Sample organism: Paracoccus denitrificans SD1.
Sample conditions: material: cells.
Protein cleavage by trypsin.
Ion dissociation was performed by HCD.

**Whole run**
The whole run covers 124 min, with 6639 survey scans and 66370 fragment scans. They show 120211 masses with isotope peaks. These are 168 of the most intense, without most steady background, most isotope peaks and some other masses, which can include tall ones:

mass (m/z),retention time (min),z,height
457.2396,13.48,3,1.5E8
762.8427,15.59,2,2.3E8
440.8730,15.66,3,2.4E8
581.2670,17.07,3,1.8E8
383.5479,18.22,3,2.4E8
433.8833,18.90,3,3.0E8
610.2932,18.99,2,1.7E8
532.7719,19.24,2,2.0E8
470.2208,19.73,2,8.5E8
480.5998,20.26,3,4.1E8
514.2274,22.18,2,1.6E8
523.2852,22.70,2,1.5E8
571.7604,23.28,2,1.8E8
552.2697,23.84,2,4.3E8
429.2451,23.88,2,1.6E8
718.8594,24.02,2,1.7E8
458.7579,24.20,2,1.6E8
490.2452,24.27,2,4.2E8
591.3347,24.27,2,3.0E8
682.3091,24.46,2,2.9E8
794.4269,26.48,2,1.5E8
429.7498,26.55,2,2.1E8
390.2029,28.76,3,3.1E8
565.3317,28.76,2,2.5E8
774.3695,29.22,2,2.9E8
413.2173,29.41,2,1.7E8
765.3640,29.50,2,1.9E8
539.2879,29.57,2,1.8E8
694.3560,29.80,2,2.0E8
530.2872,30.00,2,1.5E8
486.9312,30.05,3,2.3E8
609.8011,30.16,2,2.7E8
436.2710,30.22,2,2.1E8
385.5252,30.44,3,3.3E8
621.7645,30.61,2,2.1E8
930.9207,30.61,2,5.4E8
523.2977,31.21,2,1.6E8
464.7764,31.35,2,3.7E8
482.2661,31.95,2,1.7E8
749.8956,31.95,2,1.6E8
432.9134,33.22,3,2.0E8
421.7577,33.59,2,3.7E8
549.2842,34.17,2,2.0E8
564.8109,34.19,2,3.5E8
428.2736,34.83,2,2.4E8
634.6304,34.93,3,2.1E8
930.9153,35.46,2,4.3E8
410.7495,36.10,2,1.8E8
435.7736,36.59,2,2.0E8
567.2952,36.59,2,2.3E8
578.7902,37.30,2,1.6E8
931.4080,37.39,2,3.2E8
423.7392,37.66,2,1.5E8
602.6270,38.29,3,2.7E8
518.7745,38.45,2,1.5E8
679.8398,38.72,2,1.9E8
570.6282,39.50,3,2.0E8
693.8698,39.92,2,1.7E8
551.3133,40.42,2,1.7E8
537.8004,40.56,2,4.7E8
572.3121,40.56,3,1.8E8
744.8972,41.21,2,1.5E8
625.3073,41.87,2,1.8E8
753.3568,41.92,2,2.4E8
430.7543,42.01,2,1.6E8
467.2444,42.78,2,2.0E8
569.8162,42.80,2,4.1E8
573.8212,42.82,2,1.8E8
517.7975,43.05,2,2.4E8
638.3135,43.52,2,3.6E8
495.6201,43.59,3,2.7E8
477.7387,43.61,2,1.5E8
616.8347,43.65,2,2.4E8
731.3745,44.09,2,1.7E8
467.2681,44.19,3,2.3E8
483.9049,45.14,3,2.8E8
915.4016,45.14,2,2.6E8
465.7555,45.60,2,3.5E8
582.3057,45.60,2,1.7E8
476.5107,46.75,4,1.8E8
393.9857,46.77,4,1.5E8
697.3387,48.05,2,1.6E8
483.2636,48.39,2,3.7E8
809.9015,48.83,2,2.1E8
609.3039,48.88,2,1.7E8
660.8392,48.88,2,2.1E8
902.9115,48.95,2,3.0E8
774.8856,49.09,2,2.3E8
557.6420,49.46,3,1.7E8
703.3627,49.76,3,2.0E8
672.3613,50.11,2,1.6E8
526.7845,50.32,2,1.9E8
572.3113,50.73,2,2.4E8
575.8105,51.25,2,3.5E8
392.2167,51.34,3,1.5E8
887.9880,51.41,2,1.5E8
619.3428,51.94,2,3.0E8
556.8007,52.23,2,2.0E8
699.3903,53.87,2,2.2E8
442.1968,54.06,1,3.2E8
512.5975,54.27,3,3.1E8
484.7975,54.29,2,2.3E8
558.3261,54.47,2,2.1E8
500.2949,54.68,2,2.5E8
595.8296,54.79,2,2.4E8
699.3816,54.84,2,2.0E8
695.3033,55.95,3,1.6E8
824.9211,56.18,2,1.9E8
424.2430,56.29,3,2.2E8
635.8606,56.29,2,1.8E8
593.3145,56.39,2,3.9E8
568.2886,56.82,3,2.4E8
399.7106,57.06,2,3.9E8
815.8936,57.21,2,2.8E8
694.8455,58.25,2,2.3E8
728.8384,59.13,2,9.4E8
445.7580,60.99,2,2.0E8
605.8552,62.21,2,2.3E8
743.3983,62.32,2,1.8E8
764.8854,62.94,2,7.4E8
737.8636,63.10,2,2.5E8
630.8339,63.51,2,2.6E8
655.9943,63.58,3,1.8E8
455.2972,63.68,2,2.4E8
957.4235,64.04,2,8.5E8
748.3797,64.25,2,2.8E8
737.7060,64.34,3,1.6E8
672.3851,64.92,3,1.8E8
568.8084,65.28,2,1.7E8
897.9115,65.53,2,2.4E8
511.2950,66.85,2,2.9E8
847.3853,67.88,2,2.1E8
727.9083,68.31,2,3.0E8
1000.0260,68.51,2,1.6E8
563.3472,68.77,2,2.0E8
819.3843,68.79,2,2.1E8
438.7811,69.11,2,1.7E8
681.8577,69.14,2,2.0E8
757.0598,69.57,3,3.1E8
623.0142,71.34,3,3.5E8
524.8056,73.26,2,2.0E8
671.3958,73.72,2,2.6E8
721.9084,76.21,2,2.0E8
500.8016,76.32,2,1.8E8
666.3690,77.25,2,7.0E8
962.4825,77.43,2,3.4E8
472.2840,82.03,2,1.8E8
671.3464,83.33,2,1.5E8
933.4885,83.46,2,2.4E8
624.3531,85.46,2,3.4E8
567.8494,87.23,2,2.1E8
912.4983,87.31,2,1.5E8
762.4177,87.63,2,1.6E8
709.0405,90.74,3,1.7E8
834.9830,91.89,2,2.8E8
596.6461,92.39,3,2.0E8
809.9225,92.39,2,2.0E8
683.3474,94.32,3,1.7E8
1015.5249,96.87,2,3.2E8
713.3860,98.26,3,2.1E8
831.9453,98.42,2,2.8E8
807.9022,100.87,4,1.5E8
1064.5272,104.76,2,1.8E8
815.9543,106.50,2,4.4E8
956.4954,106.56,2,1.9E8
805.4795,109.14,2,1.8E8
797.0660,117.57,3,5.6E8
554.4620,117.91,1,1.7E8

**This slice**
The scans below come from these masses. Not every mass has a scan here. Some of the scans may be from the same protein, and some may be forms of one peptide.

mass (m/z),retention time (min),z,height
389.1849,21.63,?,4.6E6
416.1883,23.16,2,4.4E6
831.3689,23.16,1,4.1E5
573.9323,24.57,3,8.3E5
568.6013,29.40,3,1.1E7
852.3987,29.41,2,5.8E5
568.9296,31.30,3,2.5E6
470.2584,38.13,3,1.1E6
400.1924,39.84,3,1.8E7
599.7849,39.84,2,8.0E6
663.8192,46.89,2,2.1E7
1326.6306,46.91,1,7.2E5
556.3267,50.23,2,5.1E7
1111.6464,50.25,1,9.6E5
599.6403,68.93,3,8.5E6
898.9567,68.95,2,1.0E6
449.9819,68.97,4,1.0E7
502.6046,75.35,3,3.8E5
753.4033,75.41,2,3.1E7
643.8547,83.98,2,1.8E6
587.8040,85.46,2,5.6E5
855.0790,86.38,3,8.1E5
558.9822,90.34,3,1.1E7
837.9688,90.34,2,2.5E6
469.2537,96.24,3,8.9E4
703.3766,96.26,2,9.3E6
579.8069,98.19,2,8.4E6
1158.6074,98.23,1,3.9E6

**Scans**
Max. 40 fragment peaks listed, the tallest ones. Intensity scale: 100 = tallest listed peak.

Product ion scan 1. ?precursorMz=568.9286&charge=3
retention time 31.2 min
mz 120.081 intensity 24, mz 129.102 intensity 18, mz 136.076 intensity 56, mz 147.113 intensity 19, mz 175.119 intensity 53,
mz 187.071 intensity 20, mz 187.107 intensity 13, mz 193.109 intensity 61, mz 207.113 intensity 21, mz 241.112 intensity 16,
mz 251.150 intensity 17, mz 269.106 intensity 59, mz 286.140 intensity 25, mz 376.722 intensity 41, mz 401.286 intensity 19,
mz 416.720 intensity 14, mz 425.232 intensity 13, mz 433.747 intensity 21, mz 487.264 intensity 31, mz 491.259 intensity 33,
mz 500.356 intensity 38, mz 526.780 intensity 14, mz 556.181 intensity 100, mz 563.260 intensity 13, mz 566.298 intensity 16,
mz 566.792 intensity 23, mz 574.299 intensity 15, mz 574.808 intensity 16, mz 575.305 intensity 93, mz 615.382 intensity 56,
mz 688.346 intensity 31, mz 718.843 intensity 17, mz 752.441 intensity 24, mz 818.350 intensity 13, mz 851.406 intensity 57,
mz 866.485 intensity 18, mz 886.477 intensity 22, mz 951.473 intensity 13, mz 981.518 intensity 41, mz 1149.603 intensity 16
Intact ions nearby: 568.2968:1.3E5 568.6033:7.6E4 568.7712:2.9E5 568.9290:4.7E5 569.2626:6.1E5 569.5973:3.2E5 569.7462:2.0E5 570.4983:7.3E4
Leading candidate: HMDGDPAN[+0.9840]NHDVLLR
Probability correct: 98%
Could also be: none in contention
Matched peaks:
b5	556.181
y10²⁺	575.305
b2	269.106
y5	615.382
y1	175.119
y6²⁺	376.722
y8	981.518
y4	500.356
y8²⁺	491.259
y6	752.441
y10-NH3²⁺	566.792
y7²⁺	433.747
int. AN[+0.9840]	187.071
y3	401.286
y7	866.485
y13²⁺	718.843
a2	241.112
y10-H2O²⁺	566.298
y10	1149.603
y9²⁺	526.780
precursor-NH3³⁺	563.260
y7-NH3²⁺	425.232

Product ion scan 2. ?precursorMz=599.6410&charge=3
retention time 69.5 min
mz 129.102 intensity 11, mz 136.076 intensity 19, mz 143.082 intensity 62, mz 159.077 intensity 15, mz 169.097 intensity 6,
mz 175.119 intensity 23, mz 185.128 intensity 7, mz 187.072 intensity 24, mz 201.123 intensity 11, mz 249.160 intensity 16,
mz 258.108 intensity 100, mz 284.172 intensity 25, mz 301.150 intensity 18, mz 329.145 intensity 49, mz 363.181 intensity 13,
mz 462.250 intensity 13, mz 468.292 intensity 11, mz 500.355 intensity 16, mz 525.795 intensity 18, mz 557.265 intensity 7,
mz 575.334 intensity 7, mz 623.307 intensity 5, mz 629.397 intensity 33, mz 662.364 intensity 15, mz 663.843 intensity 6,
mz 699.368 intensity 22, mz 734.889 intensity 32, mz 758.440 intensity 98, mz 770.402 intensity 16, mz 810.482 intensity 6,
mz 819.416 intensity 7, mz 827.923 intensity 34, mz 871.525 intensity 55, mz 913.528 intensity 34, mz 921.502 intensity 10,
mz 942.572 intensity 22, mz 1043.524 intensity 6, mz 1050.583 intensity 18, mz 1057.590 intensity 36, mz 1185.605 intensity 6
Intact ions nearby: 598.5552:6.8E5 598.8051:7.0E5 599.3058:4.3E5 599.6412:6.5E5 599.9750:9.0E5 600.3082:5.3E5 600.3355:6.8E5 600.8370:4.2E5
Leading candidate: AADAAAEFHGFAAVLAHK
Probability correct: 99%
Could also be: none in contention
Matched peaks:
b3	258.108
b2	143.082
b4	329.145
y16²⁺	827.923
y9	913.528
y14²⁺	734.889
y2	284.172
int. AD	187.072
y13²⁺	699.368
y10	1050.583
y10²⁺	525.795
a4	301.150
y15²⁺	770.402
int. AD-CO	159.077
y4	468.292
y1-H2O	129.102
int. LA	185.128
y12²⁺	663.843

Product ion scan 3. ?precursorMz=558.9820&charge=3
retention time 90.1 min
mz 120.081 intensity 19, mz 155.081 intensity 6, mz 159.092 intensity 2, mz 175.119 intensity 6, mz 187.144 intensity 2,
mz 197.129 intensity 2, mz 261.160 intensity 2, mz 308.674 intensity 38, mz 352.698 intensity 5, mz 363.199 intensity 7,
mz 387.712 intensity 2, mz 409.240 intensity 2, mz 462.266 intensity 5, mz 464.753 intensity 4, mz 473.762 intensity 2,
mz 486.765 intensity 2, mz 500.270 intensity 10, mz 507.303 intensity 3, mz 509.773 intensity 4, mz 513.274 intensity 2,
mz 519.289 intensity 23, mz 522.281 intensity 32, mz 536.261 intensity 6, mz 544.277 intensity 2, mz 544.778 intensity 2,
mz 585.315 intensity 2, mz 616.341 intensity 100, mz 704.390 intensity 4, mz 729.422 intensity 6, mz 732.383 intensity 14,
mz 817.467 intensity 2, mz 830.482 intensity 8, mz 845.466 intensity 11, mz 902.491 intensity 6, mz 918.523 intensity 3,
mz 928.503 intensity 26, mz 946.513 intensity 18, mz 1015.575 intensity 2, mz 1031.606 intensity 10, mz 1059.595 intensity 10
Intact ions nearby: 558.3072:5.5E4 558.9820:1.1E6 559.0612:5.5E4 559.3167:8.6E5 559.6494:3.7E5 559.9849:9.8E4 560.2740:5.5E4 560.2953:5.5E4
Leading candidate: LREWFLTLPGVTSR
Probability correct: 99%
Could also be: none in contention
Matched peaks:
y6	616.341
y6²⁺	308.674
b7-H2O	928.503
y5	519.289
immonium F	120.081
b7	946.513
b5	732.383
b6	845.466
b8	1059.595
a8	1031.606
y3	363.199
int. PG	155.081
y7	729.422
y1	175.119
y4	462.266
a5	704.390
b7-H2O²⁺	464.753
a7	918.523
b4	585.315
immonium W	159.092
b7²⁺	473.762
a6	817.467
int. FL	261.160

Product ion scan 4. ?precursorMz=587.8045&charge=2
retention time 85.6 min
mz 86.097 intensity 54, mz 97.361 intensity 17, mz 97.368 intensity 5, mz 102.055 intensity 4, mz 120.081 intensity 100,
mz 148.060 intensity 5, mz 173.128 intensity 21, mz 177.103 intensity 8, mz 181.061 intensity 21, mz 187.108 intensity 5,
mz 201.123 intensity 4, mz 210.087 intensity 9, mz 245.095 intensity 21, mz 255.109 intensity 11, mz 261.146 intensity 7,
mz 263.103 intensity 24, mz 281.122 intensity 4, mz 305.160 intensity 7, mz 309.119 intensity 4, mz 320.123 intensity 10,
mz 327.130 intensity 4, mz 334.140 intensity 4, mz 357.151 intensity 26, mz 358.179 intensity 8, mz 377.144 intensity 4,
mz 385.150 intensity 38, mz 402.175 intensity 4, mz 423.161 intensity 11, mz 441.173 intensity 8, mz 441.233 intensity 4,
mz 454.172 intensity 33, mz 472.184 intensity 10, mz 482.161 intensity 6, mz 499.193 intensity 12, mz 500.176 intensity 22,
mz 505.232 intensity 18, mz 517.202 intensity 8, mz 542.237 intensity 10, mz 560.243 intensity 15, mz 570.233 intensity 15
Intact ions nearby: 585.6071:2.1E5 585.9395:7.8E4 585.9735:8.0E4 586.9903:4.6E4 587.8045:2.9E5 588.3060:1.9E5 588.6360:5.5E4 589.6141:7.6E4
Leading candidate: SIDQLLPM[+15.9949]IE
Probability correct: 90%
Could also be: none in contention
Matched peaks:
immonium L/I	86.097
a2	173.128
y4	505.232
y2	261.146
y1	148.060
immonium E	102.055
b2	201.123
y4-CH4SO	441.233

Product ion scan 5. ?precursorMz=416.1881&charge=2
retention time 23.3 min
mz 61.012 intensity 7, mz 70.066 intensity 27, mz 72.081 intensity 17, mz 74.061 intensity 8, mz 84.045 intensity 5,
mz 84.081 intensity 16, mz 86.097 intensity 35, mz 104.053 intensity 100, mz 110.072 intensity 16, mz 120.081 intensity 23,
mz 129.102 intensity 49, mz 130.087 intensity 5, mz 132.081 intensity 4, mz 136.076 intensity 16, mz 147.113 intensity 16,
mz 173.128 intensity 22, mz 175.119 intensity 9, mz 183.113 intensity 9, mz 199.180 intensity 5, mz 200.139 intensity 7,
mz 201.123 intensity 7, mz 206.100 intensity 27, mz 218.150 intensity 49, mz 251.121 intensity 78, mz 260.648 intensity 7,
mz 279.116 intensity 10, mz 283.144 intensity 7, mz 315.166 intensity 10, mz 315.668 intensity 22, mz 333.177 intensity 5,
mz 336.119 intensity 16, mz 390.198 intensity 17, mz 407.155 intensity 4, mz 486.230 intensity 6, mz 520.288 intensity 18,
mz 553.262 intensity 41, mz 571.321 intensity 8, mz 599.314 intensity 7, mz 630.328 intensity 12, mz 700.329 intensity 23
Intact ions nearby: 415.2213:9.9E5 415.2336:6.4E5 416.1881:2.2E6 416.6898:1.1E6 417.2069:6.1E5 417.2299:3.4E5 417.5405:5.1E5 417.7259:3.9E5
Leading candidate: MFYGDAK
Probability correct: 99%
Could also be: none in contention
Matched peaks:
immonium M	104.053
a2	251.121
y1-H2O	129.102
y2	218.150
y5	553.262
immonium F	120.081
y6	700.329
y4	390.198
int. YGD	336.119
immonium K-NH3	84.081
y1	147.113
immonium Y	136.076
y3-H2O	315.166
b2	279.116
y2-NH3	201.123
y2-H2O	200.139
y1-NH3	130.087
y3	333.177
int. YGDA	407.155

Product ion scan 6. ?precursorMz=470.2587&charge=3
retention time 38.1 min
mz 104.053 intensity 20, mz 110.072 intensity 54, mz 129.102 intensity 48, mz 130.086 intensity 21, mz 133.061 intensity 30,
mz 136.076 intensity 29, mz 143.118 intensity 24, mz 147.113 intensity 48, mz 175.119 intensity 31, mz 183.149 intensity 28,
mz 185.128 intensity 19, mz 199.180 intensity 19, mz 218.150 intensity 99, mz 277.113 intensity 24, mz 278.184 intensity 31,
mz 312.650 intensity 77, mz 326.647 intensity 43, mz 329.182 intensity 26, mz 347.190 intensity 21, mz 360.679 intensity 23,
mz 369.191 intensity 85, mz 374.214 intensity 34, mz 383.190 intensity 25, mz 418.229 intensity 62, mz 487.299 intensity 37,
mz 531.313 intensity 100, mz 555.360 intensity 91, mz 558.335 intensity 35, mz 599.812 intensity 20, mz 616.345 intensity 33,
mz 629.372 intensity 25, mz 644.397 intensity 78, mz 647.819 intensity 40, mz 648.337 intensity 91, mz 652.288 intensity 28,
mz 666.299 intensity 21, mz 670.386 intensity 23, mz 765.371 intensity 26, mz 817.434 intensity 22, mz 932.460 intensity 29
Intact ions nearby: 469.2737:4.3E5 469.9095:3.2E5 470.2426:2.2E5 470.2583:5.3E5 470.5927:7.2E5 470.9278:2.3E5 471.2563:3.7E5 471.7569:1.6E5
Leading candidate: LPGHM[+15.9949]NVLLAEAK
Probability correct: 99%
Could also be: none in contention
Matched peaks:
y5	531.313
y2	218.150
y12²⁺	648.337
y6	644.397
y4	418.229
immonium H	110.072
y1	147.113
y1-H2O	129.102
y12-CH4SO²⁺	616.345
a2	183.149
int. PGHM[+15.9949]NV	652.288
y3-H2O	329.182
b7	765.371
b7²⁺	383.190
y3	347.190
y1-NH3	130.086
b6	666.299
immonium M	104.053
y11²⁺	599.812
int. LA	185.128

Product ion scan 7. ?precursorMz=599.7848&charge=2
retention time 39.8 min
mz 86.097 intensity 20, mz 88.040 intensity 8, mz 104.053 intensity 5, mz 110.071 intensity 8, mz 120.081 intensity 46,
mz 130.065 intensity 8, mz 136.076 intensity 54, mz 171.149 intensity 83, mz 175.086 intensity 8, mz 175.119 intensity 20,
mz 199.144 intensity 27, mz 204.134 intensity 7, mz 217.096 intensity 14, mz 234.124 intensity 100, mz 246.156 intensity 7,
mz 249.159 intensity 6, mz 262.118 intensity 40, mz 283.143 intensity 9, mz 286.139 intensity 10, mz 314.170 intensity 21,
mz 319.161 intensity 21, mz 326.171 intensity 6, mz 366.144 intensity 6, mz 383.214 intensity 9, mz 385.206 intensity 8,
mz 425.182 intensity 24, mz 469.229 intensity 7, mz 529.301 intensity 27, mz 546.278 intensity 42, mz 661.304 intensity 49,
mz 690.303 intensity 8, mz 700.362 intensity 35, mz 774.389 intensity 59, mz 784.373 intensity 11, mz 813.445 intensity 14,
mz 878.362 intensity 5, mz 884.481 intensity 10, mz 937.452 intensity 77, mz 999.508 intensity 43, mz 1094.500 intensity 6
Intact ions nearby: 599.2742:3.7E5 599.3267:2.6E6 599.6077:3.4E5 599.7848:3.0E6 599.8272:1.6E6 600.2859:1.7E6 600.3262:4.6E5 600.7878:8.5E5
Leading candidate: NFYIDYHAR
Probability correct: 99%
Could also be: none in contention
Matched peaks:
a2	234.124
y7	937.452
y6	774.389
immonium Y	136.076
y5	661.304
immonium F	120.081
y4	546.278
b2	262.118
b3	425.182
immonium L/I	86.097
y1	175.119
y3	383.214
immonium H	110.071
immonium D	88.040
y2	246.156
y7²⁺	469.229

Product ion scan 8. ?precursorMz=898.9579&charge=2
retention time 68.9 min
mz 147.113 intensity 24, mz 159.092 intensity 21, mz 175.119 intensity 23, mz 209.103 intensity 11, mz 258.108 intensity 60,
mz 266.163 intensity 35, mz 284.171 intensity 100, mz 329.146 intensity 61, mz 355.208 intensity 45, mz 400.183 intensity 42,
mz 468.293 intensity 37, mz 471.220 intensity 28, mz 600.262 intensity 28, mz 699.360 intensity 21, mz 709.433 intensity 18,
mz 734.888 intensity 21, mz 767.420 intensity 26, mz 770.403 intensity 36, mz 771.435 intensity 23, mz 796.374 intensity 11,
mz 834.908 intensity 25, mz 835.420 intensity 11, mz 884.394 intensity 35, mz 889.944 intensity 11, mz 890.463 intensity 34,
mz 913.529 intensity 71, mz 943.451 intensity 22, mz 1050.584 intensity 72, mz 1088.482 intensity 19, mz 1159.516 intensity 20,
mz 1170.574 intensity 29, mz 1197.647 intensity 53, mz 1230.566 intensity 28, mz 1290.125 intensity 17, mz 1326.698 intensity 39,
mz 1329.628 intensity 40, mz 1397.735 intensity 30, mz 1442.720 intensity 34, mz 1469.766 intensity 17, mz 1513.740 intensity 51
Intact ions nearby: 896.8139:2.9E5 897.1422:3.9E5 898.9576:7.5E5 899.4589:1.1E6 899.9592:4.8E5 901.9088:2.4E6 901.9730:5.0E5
The same neutral mass as scan 2, in a different charge state. Shared peaks include scan 2's b3, b4, y2, y4, y9, y10, y14²⁺ and y15²⁺.
Leading candidate: AADAAAEFHGFAAVLAHK
Probability correct: 99%
Could also be: none in contention
Matched peaks:
y2	284.171
y10	1050.584
y9	913.529
b4	329.146
b3	258.108
y11	1197.647
b16	1513.740
y3	355.208
b5	400.183
b14	1329.628
y12	1326.698
y4	468.293
y15²⁺	770.403
y2-H2O	266.163
b9	884.394
b15	1442.720
y13	1397.735
b7	600.262
b6	471.220
b13	1230.566
y1	147.113
y14²⁺	734.888
b12	1159.516
b11	1088.482
y7	709.433
precursor-H2O²⁺	889.944
int. AH	209.103

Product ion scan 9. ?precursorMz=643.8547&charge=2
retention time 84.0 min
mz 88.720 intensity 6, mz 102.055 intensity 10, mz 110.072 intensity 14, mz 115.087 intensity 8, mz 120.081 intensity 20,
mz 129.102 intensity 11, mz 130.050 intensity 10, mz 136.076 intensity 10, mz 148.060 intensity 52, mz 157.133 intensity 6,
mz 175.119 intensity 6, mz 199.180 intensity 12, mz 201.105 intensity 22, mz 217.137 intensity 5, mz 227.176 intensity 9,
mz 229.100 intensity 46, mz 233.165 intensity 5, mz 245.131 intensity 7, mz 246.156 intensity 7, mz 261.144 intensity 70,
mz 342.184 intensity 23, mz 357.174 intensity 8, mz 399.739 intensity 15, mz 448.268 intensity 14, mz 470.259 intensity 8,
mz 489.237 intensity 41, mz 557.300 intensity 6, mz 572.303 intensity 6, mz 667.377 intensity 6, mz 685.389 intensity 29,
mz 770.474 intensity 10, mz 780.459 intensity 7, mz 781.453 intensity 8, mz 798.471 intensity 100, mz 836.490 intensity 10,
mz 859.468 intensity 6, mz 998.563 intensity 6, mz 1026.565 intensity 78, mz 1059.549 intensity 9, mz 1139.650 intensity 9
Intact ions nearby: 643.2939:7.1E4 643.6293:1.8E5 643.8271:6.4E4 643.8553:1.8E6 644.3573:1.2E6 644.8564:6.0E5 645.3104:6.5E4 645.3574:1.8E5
Leading candidate: KSIDQLLPMIE
Probability correct: 99%
Could also be: none in contention
Matched peaks:
b7	798.471
b9	1026.565
y2	261.144
y1	148.060
int. PM	229.100
y4	489.237
b6	685.389
int. LPM	342.184
int. PM-CO	201.105
b7²⁺	399.739
b8²⁺	448.268
int. LL-CO	199.180
y1-H2O	130.050
a7	770.474
immonium E	102.055
int. LL	227.176
b10	1139.650
int. IDQL	470.259
int. IDQ	357.174
b7-H2O	780.459
int. MI	245.131
b6-H2O	667.377
a9	998.563
b5	572.303
int. MI-CO	217.137

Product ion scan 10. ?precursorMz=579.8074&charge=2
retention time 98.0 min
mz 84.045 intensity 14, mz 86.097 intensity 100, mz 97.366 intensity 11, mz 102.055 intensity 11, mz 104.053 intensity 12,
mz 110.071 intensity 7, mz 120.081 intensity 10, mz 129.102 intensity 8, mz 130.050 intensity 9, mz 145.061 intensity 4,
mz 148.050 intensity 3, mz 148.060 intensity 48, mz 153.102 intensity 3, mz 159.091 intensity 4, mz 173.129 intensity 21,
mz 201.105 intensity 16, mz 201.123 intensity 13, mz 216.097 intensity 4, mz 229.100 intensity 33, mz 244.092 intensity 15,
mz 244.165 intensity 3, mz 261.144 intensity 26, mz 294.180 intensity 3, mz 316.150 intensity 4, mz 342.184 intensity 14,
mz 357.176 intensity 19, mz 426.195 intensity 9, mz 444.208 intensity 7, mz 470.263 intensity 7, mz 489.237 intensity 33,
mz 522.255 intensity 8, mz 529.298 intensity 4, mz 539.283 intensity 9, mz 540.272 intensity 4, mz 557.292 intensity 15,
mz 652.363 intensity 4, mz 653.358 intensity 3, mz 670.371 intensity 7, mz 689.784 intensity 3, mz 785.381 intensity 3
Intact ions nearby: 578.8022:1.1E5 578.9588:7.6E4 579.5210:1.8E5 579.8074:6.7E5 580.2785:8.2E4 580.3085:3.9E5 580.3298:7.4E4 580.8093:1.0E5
Relative to scan 4, this peptide measures about 15.99 Da lighter. Recurring here: that scan's b2, y1 and y2. Moved by the same mass: scan 4's y4 to 489.237.
Leading candidate: SIDQLLPMIE
Probability correct: 99%
Could also be: none in contention
Matched peaks:
immonium L/I	86.097
y1	148.060
int. PM	229.100
y4	489.237
y2	261.144
a2	173.129
int. IDQ	357.176
int. PM-CO	201.105
b5	557.292
int. DQ	244.092
immonium E-H2O	84.045
int. LPM	342.184
b2	201.123
immonium M	104.053
immonium E	102.055
y1-H2O	130.050
b5-H2O	539.283
b4-H2O	426.195
b6	670.371
b4	444.208
int. IDQL	470.263
a5	529.298
b6-H2O	652.363
int. DQ-CO	216.097
b3	316.150

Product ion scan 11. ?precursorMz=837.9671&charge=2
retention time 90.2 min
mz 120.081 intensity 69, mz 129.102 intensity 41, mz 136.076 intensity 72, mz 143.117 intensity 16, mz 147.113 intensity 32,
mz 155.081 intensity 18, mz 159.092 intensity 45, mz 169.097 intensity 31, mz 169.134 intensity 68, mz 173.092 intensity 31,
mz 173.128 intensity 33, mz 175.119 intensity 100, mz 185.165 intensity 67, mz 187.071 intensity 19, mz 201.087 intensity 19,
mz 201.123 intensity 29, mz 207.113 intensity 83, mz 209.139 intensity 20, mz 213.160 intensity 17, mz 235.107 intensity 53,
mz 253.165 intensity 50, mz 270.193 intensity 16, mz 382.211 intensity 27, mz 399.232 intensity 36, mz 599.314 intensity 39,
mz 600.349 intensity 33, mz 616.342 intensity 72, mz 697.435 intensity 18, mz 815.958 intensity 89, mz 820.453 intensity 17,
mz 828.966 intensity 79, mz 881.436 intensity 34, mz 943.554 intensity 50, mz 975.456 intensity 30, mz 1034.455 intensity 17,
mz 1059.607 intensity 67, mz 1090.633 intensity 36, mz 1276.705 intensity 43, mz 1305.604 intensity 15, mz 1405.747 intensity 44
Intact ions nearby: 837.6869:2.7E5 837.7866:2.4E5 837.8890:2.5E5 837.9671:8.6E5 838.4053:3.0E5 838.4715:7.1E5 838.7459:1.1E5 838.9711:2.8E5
Same neutral mass as scan 3, at another charge and at about the same time. Recurring here: that scan's b8, y1 and y6.
Leading candidate: LREWFLTLPGVTSR
Probability correct: 90%
Could also be: none in contention
Matched peaks:
y1	175.119
precursor-H2O²⁺	828.966
y6	616.342
immonium F	120.081
b8	1059.607
y9	943.554
b2-NH3	253.165
immonium W	159.092
y12	1405.747
y11	1276.705
y6-NH3	599.314
b3	399.232
y10	1090.633
int. VT-CO	173.128
int. VT	201.123
b3-NH3	382.211
int. PG	155.081
b2	270.193

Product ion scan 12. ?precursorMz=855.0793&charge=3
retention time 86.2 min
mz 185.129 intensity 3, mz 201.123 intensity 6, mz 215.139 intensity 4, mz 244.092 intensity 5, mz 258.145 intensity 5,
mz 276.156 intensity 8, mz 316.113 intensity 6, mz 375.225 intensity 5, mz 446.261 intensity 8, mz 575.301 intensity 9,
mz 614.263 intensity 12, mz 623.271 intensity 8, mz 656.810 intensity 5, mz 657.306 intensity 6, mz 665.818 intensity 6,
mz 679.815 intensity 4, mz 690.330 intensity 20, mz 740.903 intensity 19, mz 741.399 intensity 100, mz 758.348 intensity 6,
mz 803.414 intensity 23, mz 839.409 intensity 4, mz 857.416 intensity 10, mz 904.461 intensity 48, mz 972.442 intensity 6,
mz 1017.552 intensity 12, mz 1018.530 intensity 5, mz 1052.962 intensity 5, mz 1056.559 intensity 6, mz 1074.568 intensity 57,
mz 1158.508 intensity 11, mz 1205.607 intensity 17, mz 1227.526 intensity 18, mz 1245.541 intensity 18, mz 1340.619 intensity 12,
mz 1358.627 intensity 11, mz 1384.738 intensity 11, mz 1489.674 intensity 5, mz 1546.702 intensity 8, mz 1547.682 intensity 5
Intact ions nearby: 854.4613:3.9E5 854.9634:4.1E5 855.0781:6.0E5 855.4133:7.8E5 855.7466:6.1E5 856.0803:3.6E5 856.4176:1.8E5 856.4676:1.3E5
Leading candidate: no reliable match

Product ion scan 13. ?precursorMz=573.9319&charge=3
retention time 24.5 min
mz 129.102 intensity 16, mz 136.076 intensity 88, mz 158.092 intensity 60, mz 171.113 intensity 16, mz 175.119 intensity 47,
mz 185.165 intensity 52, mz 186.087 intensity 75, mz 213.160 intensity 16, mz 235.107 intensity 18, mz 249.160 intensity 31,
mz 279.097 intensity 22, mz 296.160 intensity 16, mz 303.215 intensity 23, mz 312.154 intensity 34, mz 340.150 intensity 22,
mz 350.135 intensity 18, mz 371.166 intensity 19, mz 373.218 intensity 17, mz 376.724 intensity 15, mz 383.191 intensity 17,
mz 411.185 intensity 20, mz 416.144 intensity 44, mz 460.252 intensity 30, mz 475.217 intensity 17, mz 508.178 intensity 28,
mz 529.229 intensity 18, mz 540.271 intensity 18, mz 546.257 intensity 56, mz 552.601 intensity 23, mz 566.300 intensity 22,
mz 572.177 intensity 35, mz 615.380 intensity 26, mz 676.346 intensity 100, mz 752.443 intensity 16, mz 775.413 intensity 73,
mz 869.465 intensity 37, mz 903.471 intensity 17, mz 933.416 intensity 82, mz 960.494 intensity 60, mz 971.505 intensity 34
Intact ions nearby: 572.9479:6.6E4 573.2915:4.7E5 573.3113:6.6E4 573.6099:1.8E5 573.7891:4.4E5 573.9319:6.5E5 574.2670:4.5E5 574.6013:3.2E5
Against scan 1, this peptide measures about 15.01 Da heavier. Shared peaks include that scan's y1, y5, y6 and y6²⁺.
Leading candidate: HM[+15.9949]DGDPANNHDVLLR
Probability correct: 90%
Could also be: none in contention
Matched peaks:
y1-NH3	158.092
y1	175.119
b5	572.177
b5-CH4SO	508.178
y5	615.380
precursor-CH4SO³⁺	552.601
y10-NH3²⁺	566.300
y6	752.443
y6²⁺	376.724

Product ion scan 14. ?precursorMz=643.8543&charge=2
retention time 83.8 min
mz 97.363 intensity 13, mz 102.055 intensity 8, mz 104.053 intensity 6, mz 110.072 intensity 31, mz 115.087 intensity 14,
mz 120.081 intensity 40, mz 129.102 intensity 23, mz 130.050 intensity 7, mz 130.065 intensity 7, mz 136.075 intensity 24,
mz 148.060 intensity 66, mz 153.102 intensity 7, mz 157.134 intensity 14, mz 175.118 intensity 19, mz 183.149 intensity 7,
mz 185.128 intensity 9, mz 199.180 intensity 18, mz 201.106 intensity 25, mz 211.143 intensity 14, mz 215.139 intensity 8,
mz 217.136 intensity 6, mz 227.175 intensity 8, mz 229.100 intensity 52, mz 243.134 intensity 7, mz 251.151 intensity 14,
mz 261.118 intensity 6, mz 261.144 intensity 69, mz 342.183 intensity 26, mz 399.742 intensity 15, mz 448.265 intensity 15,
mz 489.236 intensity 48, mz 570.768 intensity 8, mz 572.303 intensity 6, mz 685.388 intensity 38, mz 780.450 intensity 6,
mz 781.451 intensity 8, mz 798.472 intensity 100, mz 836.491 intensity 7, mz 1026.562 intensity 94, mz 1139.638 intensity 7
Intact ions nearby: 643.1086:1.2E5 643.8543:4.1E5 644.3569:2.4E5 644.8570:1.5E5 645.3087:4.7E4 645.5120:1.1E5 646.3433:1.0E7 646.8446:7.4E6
The same precursor as scan 9 and at about the same time. Recurring here: that scan's b7, b7²⁺, b8²⁺, b9, b10, y1, y2 and y4.
Leading candidate: KSIDQLLPMIE
Probability correct: 99%
Could also be: none in contention
Matched peaks:
b7	798.472
b9	1026.562
y2	261.144
y1	148.060
int. PM	229.100
y4	489.236
b6	685.388
int. LPM	342.183
int. PM-CO	201.106
int. LL-CO	199.180
b7²⁺	399.742
b8²⁺	448.265
int. LP	211.143
immonium E	102.055
int. LL	227.175
b7-NH3	781.451
y1-H2O	130.050
b10	1139.638
y2-H2O	243.134
int. LP-CO	183.149
immonium M	104.053
b5	572.303

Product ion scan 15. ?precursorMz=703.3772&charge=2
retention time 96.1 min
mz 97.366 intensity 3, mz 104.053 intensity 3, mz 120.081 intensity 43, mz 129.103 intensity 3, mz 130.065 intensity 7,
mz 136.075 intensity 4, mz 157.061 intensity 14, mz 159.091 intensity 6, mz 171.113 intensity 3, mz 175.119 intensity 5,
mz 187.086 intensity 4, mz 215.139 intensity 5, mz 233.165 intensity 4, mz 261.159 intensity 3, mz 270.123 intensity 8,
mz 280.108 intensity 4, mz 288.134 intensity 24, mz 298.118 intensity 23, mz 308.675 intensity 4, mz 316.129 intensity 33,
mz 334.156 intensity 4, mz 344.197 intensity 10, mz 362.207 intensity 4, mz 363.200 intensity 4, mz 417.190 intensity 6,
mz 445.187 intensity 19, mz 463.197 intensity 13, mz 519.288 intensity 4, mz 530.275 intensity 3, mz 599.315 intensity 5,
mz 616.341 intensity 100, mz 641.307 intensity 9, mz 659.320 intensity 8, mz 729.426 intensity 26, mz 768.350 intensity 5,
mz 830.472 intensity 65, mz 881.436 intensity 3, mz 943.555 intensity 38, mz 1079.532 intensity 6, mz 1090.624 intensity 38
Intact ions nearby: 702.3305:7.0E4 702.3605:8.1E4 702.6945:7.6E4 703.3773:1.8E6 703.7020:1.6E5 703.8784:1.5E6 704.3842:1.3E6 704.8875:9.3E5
Compared with scan 11, the neutral mass is about 269.18 Da lighter. Shared peaks include that scan's y1, y6, y9 and y10.
Leading candidate: EWFLTLPGVTSR
Probability correct: 99%
Could also be: none in contention
Matched peaks:
y6	616.341
y8	830.472
immonium F	120.081
y9	943.555
y10	1090.624
b2	316.129
y7	729.426
a2	288.134
b2-H2O	298.118
b3-H2O	445.187
b3	463.197
int. FLT-H2O	344.197
b5-H2O	659.320
immonium W	159.091
y1	175.119
y6-NH3	599.315
int. LT	215.139
int. FL-CO	233.165
int. FLT	362.207
y3	363.200
int. WF	334.156
y6²⁺	308.675
y5	519.288
int. FL	261.159

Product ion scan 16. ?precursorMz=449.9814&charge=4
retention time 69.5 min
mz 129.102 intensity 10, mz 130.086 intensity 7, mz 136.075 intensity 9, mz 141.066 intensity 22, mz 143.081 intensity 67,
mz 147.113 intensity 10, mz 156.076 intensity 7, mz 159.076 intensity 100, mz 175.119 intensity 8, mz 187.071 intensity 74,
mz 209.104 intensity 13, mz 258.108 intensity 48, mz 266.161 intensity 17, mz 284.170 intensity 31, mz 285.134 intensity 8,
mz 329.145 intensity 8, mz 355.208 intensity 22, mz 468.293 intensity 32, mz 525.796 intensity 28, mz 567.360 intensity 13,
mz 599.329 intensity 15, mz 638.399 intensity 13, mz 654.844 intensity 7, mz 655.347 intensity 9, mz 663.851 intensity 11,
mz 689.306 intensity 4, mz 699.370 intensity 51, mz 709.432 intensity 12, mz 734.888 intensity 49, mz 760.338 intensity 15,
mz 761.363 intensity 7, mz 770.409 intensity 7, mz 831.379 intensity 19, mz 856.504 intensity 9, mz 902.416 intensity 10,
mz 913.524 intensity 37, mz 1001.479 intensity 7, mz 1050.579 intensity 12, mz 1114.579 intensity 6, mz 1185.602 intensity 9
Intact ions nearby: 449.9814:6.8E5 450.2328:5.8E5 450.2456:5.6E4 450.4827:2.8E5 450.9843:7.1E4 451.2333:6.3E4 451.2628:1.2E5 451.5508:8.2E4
The same neutral mass as scan 2, in a different charge state and at about the same time. Recurring here: scan 2's y4, y9, y10, y10²⁺, y12²⁺, y13²⁺, y14²⁺ and y15²⁺.
Leading candidate: AADAAAEFHGFAAVLAHK
Probability correct: 99%
Could also be: none in contention
Matched peaks:
int. AD-CO	159.076
int. AD	187.071
b2	143.081
y13²⁺	699.370
y14²⁺	734.888
b3	258.108
y9	913.524
y4	468.293
y2	284.170
y10²⁺	525.796
y3	355.208
y2-H2O	266.161
y11²⁺	599.329
int. AH	209.104
y5	567.360
y6	638.399
y7	709.432
y10	1050.579
y12²⁺	663.851
y1-H2O	129.102
y1	147.113
y8	856.504
y12-H2O²⁺ M+1	655.347
b4	329.145
int. FH	285.134
y15²⁺	770.409
y12-H2O²⁺	654.844
y1-NH3	130.086

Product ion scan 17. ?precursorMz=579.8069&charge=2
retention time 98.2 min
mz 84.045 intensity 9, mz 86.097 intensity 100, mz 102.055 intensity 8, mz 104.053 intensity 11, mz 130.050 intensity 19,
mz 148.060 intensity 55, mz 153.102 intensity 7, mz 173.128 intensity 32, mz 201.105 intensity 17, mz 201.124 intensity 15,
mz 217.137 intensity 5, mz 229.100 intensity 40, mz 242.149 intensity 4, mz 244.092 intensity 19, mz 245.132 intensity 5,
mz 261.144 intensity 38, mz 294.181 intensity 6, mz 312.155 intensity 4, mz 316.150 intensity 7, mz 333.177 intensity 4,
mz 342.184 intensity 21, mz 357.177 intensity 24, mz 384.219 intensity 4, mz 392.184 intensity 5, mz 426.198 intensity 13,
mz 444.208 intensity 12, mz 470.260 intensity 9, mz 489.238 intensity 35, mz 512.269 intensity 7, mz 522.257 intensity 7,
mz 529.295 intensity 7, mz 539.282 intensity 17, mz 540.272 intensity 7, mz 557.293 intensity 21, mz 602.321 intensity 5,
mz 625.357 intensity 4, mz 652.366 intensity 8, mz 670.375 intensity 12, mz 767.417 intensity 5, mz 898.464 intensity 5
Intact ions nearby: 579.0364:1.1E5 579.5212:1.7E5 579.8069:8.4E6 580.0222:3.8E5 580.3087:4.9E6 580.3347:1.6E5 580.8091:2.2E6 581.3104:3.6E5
Same precursor as scan 10 and at about the same time. The peaks in common include scan 10's b2, b3, b4, b5, b6, y1, y2 and y4.
Leading candidate: SIDQLLPMIE
Probability correct: 99%
Could also be: none in contention
Matched peaks:
immonium L/I	86.097
y1	148.060
int. PM	229.100
y2	261.144
y4	489.238
a2	173.128
int. IDQ	357.177
int. LPM	342.184
b5	557.293
int. DQ	244.092
y1-H2O	130.050
int. PM-CO	201.105
b5-H2O	539.282
b2	201.124
b4-H2O	426.198
b4	444.208
b6	670.375
immonium M	104.053
int. IDQL	470.260
immonium E-H2O	84.045
immonium E	102.055
b6-H2O	652.366
b3	316.150
a5	529.295
int. MI-CO	217.137
y5	602.321
int. MI	245.132
b8	898.464
y3	392.184
int. QL	242.149

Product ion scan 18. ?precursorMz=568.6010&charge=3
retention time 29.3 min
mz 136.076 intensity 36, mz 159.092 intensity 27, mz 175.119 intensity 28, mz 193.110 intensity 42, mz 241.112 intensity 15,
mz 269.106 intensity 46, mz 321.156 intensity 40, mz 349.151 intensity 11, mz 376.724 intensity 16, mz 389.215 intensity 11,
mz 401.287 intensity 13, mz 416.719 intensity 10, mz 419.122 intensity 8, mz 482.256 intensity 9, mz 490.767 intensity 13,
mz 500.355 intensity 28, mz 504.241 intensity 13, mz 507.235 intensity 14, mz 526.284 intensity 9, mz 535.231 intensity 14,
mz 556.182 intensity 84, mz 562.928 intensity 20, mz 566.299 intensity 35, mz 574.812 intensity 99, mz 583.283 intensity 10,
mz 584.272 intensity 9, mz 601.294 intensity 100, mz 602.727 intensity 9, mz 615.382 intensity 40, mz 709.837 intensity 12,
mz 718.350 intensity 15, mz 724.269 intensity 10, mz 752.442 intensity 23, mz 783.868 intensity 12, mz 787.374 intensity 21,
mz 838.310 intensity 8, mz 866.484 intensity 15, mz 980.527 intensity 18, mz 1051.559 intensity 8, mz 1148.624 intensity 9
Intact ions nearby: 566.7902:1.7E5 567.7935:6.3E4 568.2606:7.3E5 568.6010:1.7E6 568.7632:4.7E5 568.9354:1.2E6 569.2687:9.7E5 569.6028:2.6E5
Compared with scan 1, the neutral mass is about 0.98 Da lighter. Shared peaks include that scan's b5, y1, y3, y4, y5, y6, y6²⁺ and y7. Shifted by that mass, divided by the ion's charge: that scan's y8 to 980.527, y8²⁺ to 490.767, y9²⁺ to 526.284, y10 to 1148.624, y10²⁺ to 574.812.
Leading candidate: HMDGDPANNHDVLLR
Probability correct: 99%
Could also be: none in contention
Matched peaks:
y10²⁺	574.812
b5	556.182
b2	269.106
y5	615.382
y10-NH3²⁺	566.299
y1	175.119
y4	500.355
y6	752.442
precursor-NH3³⁺	562.928
y8	980.527
y6²⁺	376.724
y7	866.484
y13²⁺	718.350
a2	241.112
y8²⁺	490.767
y3	401.287
y13-NH3²⁺	709.837
y14²⁺	783.868
b7	724.269
b11²⁺	602.727
y9²⁺	526.284
y10	1148.624
y8-NH3²⁺	482.256
y9	1051.559
int. MDGD	419.122
b8	838.310

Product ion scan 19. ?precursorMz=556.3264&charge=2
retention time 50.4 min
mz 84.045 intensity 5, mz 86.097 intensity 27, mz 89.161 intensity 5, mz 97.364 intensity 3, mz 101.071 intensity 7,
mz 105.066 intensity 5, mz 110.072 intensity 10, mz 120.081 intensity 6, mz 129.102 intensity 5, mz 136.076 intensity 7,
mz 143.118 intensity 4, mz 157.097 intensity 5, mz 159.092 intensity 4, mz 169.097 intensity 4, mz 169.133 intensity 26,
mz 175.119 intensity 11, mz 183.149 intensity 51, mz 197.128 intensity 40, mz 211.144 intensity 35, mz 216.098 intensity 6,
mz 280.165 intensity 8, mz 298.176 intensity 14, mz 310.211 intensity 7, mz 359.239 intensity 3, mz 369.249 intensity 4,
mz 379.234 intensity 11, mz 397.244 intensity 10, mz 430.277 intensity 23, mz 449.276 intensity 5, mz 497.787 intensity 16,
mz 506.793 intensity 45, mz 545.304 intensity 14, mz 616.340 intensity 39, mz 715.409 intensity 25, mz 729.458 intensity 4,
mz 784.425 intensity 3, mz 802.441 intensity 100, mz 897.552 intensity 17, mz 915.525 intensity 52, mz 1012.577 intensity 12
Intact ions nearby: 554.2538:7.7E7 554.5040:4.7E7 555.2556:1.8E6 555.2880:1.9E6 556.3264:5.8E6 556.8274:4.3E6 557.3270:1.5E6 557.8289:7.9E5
Leading candidate: VPLSVADAAIR
Probability correct: 99%
Could also be: none in contention
Matched peaks:
y8	802.441
y9	915.525
int. PL-CO	183.149
y10²⁺	506.793
b2	197.128
y6	616.340
int. PL	211.144
immonium L/I	86.097
a2	169.133
y7	715.409
y4	430.277
y10-H2O²⁺	497.787
y5	545.304
int. PLS	298.176
y10	1012.577
y1	175.119
b4-H2O	379.234
b4	397.244
int. PLS-H2O	280.165
b3	310.211
a4	369.249
y3	359.239
y8-H2O	784.425

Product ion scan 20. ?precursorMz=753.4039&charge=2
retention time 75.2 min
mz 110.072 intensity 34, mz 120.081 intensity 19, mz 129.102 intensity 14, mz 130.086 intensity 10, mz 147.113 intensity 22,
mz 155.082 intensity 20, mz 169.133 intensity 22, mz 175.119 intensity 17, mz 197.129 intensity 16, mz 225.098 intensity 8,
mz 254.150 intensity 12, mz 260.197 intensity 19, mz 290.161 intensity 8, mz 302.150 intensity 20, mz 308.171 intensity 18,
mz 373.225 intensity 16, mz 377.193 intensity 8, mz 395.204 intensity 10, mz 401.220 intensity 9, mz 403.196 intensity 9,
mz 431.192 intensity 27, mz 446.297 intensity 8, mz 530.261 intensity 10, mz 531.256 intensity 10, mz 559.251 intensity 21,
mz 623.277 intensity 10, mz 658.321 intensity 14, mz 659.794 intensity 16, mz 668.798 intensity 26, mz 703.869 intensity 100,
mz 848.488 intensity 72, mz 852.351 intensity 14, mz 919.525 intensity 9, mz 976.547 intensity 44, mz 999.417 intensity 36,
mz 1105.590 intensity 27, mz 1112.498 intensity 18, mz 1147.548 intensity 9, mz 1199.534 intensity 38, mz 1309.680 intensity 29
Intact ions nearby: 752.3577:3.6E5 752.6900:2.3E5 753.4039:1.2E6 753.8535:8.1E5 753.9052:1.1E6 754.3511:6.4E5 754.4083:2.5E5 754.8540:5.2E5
Leading candidate: VPGFEGAPTGFSVLK
Probability correct: 99%
Could also be: none in contention
Matched peaks:
y14²⁺	703.869
y8	848.488
y10	976.547
y13	1309.680
y11	1105.590
int. PGFE	431.192
y1	147.113
a2	169.133
int. PGFEGA	559.251
int. PGF	302.150
int. PG	155.082
y2	260.197
immonium F	120.081
b2	197.129
a4	373.225
b7	658.321
y1-H2O	129.102
b3	254.150
y1-NH3	130.086
b5	530.261
b12	1147.548
y9	919.525
int. PTGF	403.196
b4	401.220
y4	446.297
Apparently also in the isolation window: AVHSIFGGDWMMR/2 at m/z 753.85, with y1 175.119, b3 308.171, b4 395.204, y4 623.277, y7 852.351, y8 999.417, y9 1112.498, y10 1199.534

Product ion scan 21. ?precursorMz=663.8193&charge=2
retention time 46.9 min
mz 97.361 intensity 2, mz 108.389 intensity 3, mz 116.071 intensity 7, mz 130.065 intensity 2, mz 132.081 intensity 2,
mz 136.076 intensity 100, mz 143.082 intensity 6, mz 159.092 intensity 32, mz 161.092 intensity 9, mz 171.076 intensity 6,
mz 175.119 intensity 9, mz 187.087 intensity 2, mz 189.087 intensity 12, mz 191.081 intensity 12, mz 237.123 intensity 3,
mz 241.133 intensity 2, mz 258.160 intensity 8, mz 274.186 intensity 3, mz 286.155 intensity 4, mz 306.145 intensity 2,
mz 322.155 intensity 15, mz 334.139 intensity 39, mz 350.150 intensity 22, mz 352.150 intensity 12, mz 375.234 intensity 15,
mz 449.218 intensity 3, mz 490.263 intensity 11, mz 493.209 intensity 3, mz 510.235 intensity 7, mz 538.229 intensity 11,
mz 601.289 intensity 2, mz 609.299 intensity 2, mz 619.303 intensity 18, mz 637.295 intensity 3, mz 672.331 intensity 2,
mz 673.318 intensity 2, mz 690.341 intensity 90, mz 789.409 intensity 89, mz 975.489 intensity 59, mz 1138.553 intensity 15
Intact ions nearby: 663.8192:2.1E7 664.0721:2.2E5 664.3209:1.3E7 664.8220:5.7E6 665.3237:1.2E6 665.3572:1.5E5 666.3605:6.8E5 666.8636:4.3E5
Leading candidate: STYWVAEDTVR
Probability correct: 99%
Could also be: none in contention
Matched peaks:
immonium Y	136.076
y6	690.341
y7	789.409
y8	975.489
b3-H2O	334.139
immonium W	159.092
int. YW	350.150
y5	619.303
y9	1138.553
y3	375.234
int. YW-CO	322.155
b3	352.150
b2	189.087
b4	538.229
y4	490.263
y1	175.119
a2	161.092
int. WV-CO	258.160
a4	510.235
b2-H2O	171.076
int. WV	286.155
b5	637.295
y2	274.186
int. YWV	449.218
y6-H2O	672.331
a5	609.299
y6-NH3	673.318
y5-H2O	601.289

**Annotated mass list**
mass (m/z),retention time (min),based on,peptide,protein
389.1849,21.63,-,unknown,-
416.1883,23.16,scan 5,MFYGDAK,NAD(P) transhydrogenase subunit beta (A1B9B9)
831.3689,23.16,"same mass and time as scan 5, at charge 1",MFYGDAK,NAD(P) transhydrogenase subunit beta (A1B9B9)
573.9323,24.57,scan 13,HM[+15.9949]DGDPANNHDVLLR,Lipoprotein (A1AZ51)
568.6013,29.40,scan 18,HMDGDPANNHDVLLR,Lipoprotein (A1AZ51)
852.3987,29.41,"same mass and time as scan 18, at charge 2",HMDGDPANNHDVLLR,Lipoprotein (A1AZ51)
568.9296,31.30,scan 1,HMDGDPAN[+0.9840]NHDVLLR,Lipoprotein (A1AZ51)
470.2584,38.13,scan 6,LPGHM[+15.9949]NVLLAEAK,NAD(P) transhydrogenase subunit beta (A1B9B9)
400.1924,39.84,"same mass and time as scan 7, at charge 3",NFYIDYHAR,Lipoprotein (A1AZ51)
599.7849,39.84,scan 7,NFYIDYHAR,Lipoprotein (A1AZ51)
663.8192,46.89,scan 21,STYWVAEDTVR,Lipoprotein (A1AZ51)
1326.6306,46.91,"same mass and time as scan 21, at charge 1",STYWVAEDTVR,Lipoprotein (A1AZ51)
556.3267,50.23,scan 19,VPLSVADAAIR,Lipoprotein (A1AZ51)
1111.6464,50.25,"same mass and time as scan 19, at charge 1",VPLSVADAAIR,Lipoprotein (A1AZ51)
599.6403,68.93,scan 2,AADAAAEFHGFAAVLAHK,NAD(P) transhydrogenase subunit beta (A1B9B9)
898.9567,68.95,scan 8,AADAAAEFHGFAAVLAHK,NAD(P) transhydrogenase subunit beta (A1B9B9)
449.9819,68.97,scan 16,AADAAAEFHGFAAVLAHK,NAD(P) transhydrogenase subunit beta (A1B9B9)
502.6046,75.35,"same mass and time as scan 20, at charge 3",VPGFEGAPTGFSVLK,Lipoprotein (A1AZ51)
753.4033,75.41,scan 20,VPGFEGAPTGFSVLK,Lipoprotein (A1AZ51)
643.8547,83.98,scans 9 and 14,KSIDQLLPMIE,NAD(P) transhydrogenase subunit beta (A1B9B9)
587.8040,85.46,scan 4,SIDQLLPM[+15.9949]IE,NAD(P) transhydrogenase subunit beta (A1B9B9)
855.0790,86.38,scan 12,unknown,-
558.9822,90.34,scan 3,LREWFLTLPGVTSR,Lipoprotein (A1AZ51)
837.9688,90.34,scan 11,LREWFLTLPGVTSR,Lipoprotein (A1AZ51)
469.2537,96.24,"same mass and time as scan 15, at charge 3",EWFLTLPGVTSR,Lipoprotein (A1AZ51)
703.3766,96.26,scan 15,EWFLTLPGVTSR,Lipoprotein (A1AZ51)
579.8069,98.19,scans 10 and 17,SIDQLLPMIE,NAD(P) transhydrogenase subunit beta (A1B9B9)
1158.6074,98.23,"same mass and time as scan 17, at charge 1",SIDQLLPMIE,NAD(P) transhydrogenase subunit beta (A1B9B9)

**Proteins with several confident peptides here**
- Scans 1, 3, 7, 11, 13, 15, 18, 19, 20 and 21: 7 peptides of Lipoprotein (Pden_0431, A1AZ51). These scans cover residues 98-128, 152-180 and 182-196 of its 215 residues.
- Scans 2, 4, 5, 6, 8, 9, 10, 14, 16 and 17: 5 peptides of NAD(P) transhydrogenase subunit beta (Pden_4047, A1B9B9). These scans cover residues 117-134, 367-379 and 462-479 of its 479 residues.